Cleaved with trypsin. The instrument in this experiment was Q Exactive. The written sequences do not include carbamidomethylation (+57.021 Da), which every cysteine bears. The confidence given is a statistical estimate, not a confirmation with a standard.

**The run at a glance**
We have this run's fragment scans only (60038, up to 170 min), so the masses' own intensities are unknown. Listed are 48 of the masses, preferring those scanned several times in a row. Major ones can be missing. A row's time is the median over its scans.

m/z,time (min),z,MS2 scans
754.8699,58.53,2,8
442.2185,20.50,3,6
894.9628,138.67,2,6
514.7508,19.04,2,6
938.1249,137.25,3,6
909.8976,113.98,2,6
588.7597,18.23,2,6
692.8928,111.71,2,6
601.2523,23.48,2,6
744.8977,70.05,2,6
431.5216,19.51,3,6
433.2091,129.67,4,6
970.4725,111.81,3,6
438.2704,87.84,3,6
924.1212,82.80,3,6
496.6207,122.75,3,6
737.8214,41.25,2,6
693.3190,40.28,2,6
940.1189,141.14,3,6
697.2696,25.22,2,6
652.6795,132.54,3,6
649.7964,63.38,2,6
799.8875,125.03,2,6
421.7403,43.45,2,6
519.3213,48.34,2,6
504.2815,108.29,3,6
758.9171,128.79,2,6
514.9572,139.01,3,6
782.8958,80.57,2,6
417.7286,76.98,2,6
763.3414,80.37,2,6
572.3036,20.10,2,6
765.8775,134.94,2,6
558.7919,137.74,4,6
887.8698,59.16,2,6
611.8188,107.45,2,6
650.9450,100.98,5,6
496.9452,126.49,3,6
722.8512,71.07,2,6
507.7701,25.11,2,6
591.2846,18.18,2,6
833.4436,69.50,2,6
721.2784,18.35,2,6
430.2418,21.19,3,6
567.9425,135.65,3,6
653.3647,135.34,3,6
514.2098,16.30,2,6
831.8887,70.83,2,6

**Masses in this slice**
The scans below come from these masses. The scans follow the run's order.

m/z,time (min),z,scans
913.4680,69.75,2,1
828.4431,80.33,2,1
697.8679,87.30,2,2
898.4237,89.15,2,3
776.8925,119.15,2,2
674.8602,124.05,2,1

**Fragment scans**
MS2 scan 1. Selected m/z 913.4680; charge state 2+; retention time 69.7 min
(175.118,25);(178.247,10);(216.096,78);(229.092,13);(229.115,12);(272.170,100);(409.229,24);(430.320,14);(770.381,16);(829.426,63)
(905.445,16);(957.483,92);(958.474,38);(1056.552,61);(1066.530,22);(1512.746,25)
Annotated peaks: 175.118 is y1; 216.096 is b2; 229.092 is internal-NN; 272.170 is y2; 409.229 is y3; 770.381 is b8; 829.426 is y7; 957.483 is y8; 1056.552 is y9
Sequences that fit:
1. TNVGGNNLVQGSYLHPR (0.90)

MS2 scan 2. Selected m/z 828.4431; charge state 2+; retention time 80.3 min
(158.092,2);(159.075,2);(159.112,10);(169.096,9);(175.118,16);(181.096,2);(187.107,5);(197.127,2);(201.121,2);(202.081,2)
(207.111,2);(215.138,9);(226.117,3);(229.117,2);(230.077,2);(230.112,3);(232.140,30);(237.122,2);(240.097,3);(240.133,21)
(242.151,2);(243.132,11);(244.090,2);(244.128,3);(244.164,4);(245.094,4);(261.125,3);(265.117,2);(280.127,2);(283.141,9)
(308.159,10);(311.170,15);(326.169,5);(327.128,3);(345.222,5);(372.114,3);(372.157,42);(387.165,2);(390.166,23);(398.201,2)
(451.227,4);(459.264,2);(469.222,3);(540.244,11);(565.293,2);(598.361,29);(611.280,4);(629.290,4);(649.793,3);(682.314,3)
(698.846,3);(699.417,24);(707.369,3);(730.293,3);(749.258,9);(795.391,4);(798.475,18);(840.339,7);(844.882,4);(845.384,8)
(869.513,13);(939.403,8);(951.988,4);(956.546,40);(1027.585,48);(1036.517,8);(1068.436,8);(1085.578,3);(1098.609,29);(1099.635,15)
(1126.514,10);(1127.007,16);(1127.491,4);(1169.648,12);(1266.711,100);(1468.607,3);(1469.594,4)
Annotated peaks: 158.092 is y1-NH3; 159.075 is internal-AS; 169.096 is internal-PA; 175.118 is y1; 201.121 is internal-VT; 215.138 is a2; 230.112 is internal-AAS; 240.133 is internal-PAA; 243.132 is b2; 245.094 is internal-M(+15.99)P; 261.125 is internal-LM(+15.99); 311.170 is internal-PAAA; 326.169 is b3-CH4SO; 345.222 is y3; 372.157 is b3-H2O; 387.165 is internal-M(+15.99)PAA; 390.166 is b3; 398.201 is internal-PAAAS; 540.244 is b5-H2O; 565.293 is b6-CH4SO; 598.361 is y6; 611.280 is b6-H2O; 629.290 is b6; 682.314 is b7-H2O; 699.417 is y7; 707.369 is y15²⁺; 798.475 is y8; 869.513 is y9; 956.546 is y10; 1027.585 is y11; 1098.609 is y12; 1169.648 is y13; 1266.711 is y14
Sequences that fit:
1. ELM(+15.99)PAAASAVTPGVGLR (0.99)

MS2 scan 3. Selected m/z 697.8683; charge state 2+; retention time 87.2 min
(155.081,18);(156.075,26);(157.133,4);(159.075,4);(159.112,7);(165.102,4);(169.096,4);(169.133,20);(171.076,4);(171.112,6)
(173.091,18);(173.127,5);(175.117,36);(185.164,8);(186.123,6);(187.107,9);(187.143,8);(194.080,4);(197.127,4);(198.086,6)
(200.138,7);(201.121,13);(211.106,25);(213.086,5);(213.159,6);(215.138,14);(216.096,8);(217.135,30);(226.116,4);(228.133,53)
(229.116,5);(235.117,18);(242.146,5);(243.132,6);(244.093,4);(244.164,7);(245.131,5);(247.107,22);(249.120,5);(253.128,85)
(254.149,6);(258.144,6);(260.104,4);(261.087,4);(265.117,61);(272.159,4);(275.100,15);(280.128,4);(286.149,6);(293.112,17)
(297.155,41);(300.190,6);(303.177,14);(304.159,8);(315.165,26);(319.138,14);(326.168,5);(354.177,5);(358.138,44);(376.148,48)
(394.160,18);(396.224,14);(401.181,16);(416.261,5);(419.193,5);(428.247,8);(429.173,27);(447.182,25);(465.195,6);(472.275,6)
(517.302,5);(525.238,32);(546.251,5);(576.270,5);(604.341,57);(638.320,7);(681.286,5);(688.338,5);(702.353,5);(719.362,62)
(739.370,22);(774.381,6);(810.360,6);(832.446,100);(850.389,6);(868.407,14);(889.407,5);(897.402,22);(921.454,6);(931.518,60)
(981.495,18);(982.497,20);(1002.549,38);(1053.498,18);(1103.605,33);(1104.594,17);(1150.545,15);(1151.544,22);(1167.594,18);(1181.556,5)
Annotated peaks: 156.075 is y1; 200.138 is a2; 211.106 is b2-NH3; 228.133 is b2; 235.117 is y2-H2O; 253.128 is y2; 254.149 is internal-TIG-H2O; 272.159 is internal-TIG; 297.155 is b3-H2O; 300.190 is internal-SVL; 315.165 is b3; 354.177 is y3; 396.224 is b4-H2O; 428.247 is internal-QSVL; 525.238 is y5; 638.320 is y6; 739.370 is y7; 868.407 is y8; 981.495 is y9; 982.497 is y9+i; 1167.594 is y11
Sequences that fit:
1. VQSVLETIGNTPH (0.99)

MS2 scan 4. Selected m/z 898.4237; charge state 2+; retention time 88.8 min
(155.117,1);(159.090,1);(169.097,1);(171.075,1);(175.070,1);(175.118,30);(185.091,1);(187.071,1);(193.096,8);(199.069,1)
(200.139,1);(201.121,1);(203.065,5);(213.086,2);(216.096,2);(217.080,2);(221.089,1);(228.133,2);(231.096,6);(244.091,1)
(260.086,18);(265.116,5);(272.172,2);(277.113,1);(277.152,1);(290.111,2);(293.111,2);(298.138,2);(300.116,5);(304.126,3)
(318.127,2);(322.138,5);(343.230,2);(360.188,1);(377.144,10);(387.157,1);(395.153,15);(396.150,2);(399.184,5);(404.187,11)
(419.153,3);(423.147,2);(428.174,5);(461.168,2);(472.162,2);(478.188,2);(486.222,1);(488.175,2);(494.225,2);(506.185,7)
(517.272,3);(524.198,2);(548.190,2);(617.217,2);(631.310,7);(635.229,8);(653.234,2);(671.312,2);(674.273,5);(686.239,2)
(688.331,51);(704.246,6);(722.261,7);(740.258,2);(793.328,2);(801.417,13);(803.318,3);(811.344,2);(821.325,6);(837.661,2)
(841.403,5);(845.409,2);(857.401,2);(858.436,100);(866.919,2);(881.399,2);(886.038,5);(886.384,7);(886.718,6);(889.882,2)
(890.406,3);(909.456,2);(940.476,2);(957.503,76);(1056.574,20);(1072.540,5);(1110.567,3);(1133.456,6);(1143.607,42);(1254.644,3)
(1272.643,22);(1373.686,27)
Annotated peaks: 175.070 is a2; 175.118 is y1; 193.096 is internal-GY-CO; 199.069 is internal-ES-H2O; 200.139 is internal-NI-CO; 203.065 is b2; 213.086 is internal-TE-H2O; 217.080 is internal-ES; 221.089 is internal-GY; 228.133 is internal-NI; 231.096 is internal-TE; 260.086 is b3; 265.116 is internal-YT; 300.116 is internal-TES-H2O; 304.126 is internal-GYT-H2O; 318.127 is internal-TES; 322.138 is internal-GYT; 387.157 is y3-NH3; 395.153 is a4; 404.187 is y3; 423.147 is b4; 506.185 is b5-H2O; 517.272 is y4; 524.198 is b5; 631.310 is y5; 635.229 is b6-H2O; 653.234 is b6; 671.312 is y6-NH3; 688.331 is y6; 722.261 is b7-H2O; 740.258 is b7; 801.417 is y7; 821.325 is b8-H2O; 841.403 is y8-NH3; 858.436 is y8; 940.476 is y9-NH3; 957.503 is y9; 1056.574 is y10; 1143.607 is y11; 1254.644 is y12-H2O; 1272.643 is y12; 1373.686 is y13
Sequences that fit:
1. SDGYTESVVGLGNINDR (0.99)

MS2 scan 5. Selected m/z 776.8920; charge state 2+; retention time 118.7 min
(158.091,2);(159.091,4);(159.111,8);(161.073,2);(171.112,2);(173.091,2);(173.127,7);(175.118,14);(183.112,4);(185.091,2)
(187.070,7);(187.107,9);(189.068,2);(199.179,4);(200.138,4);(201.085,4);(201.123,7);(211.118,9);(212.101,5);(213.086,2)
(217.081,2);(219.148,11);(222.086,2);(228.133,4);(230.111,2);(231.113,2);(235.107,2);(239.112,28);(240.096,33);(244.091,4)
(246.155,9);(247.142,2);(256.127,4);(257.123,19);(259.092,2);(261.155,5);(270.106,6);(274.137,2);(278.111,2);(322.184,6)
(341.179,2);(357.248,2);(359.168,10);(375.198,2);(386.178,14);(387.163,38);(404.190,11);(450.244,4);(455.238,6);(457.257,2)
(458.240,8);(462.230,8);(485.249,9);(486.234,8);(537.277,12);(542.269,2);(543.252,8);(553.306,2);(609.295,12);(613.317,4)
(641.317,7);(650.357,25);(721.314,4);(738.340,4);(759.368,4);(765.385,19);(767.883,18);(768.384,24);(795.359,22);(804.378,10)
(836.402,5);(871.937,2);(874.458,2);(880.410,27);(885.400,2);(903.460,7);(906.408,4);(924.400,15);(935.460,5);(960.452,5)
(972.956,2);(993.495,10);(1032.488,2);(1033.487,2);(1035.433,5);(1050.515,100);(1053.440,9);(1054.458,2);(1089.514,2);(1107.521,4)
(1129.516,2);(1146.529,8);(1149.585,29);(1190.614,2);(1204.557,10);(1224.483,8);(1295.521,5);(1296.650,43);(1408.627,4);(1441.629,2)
Annotated peaks: 158.091 is y1-NH3; 171.112 is internal-GL; 173.127 is internal-LS-CO; 175.118 is y1; 183.112 is internal-LS-H2O; 201.123 is internal-LS; 219.148 is internal-FV-CO; 239.112 is b2-H2O; 240.096 is b2-NH3; 247.142 is internal-FV; 257.123 is b2; 322.184 is y2; 375.198 is internal-QFV; 386.178 is b3-H2O; 387.163 is b3-NH3; 404.190 is b3; 450.244 is y3; 485.249 is b4-H2O; 486.234 is b4-NH3; 537.277 is y4; 542.269 is b5-H2O; 543.252 is b5-NH3; 650.357 is y5; 765.385 is y6; 767.883 is precursor-H2O²⁺; 768.384 is precursor-H2O²⁺+i; 880.410 is y7; 885.400 is b8-H2O; 993.495 is y8; 1033.487 is y9-NH3; 1050.515 is y9; 1149.585 is y10; 1296.650 is y11
Sequences that fit:
1. QQFVGLDDLSQFR (0.99)

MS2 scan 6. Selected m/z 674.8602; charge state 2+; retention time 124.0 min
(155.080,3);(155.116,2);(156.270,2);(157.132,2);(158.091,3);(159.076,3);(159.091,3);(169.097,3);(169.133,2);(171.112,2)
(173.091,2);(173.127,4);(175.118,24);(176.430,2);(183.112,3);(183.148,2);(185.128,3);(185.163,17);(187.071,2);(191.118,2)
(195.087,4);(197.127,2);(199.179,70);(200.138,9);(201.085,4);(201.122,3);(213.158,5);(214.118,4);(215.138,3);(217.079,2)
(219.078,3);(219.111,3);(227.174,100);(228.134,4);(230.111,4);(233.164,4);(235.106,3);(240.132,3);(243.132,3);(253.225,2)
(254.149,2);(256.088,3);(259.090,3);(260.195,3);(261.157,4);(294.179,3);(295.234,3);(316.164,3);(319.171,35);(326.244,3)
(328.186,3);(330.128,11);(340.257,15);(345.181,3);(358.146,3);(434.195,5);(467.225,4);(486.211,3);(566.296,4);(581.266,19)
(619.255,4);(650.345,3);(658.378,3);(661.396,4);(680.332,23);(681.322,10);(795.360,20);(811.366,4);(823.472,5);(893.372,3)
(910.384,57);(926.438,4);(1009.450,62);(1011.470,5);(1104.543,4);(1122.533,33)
Annotated peaks: 158.091 is y1-NH3; 175.118 is y1; 185.163 is internal-IV-CO; 199.179 is a2; 213.158 is internal-IV; 227.174 is b2; 319.171 is y3; 326.244 is internal-LIV; 328.186 is internal-IVD; 330.128 is internal-VDD; 340.257 is b3; 434.195 is y4; 581.266 is y5; 680.332 is y6; 795.360 is y7; 910.384 is y8; 1009.450 is y9; 1122.533 is y10
Sequences that fit:
1. LLIVDDVFDSGR (0.99)

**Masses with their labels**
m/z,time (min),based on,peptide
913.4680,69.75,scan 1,TNVGGNNLVQGSYLHPR
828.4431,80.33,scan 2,ELM(+15.99)PAAASAVTPGVGLR
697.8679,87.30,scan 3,VQSVLETIGNTPH
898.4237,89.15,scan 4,SDGYTESVVGLGNINDR
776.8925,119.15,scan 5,QQFVGLDDLSQFR
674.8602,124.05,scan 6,LLIVDDVFDSGR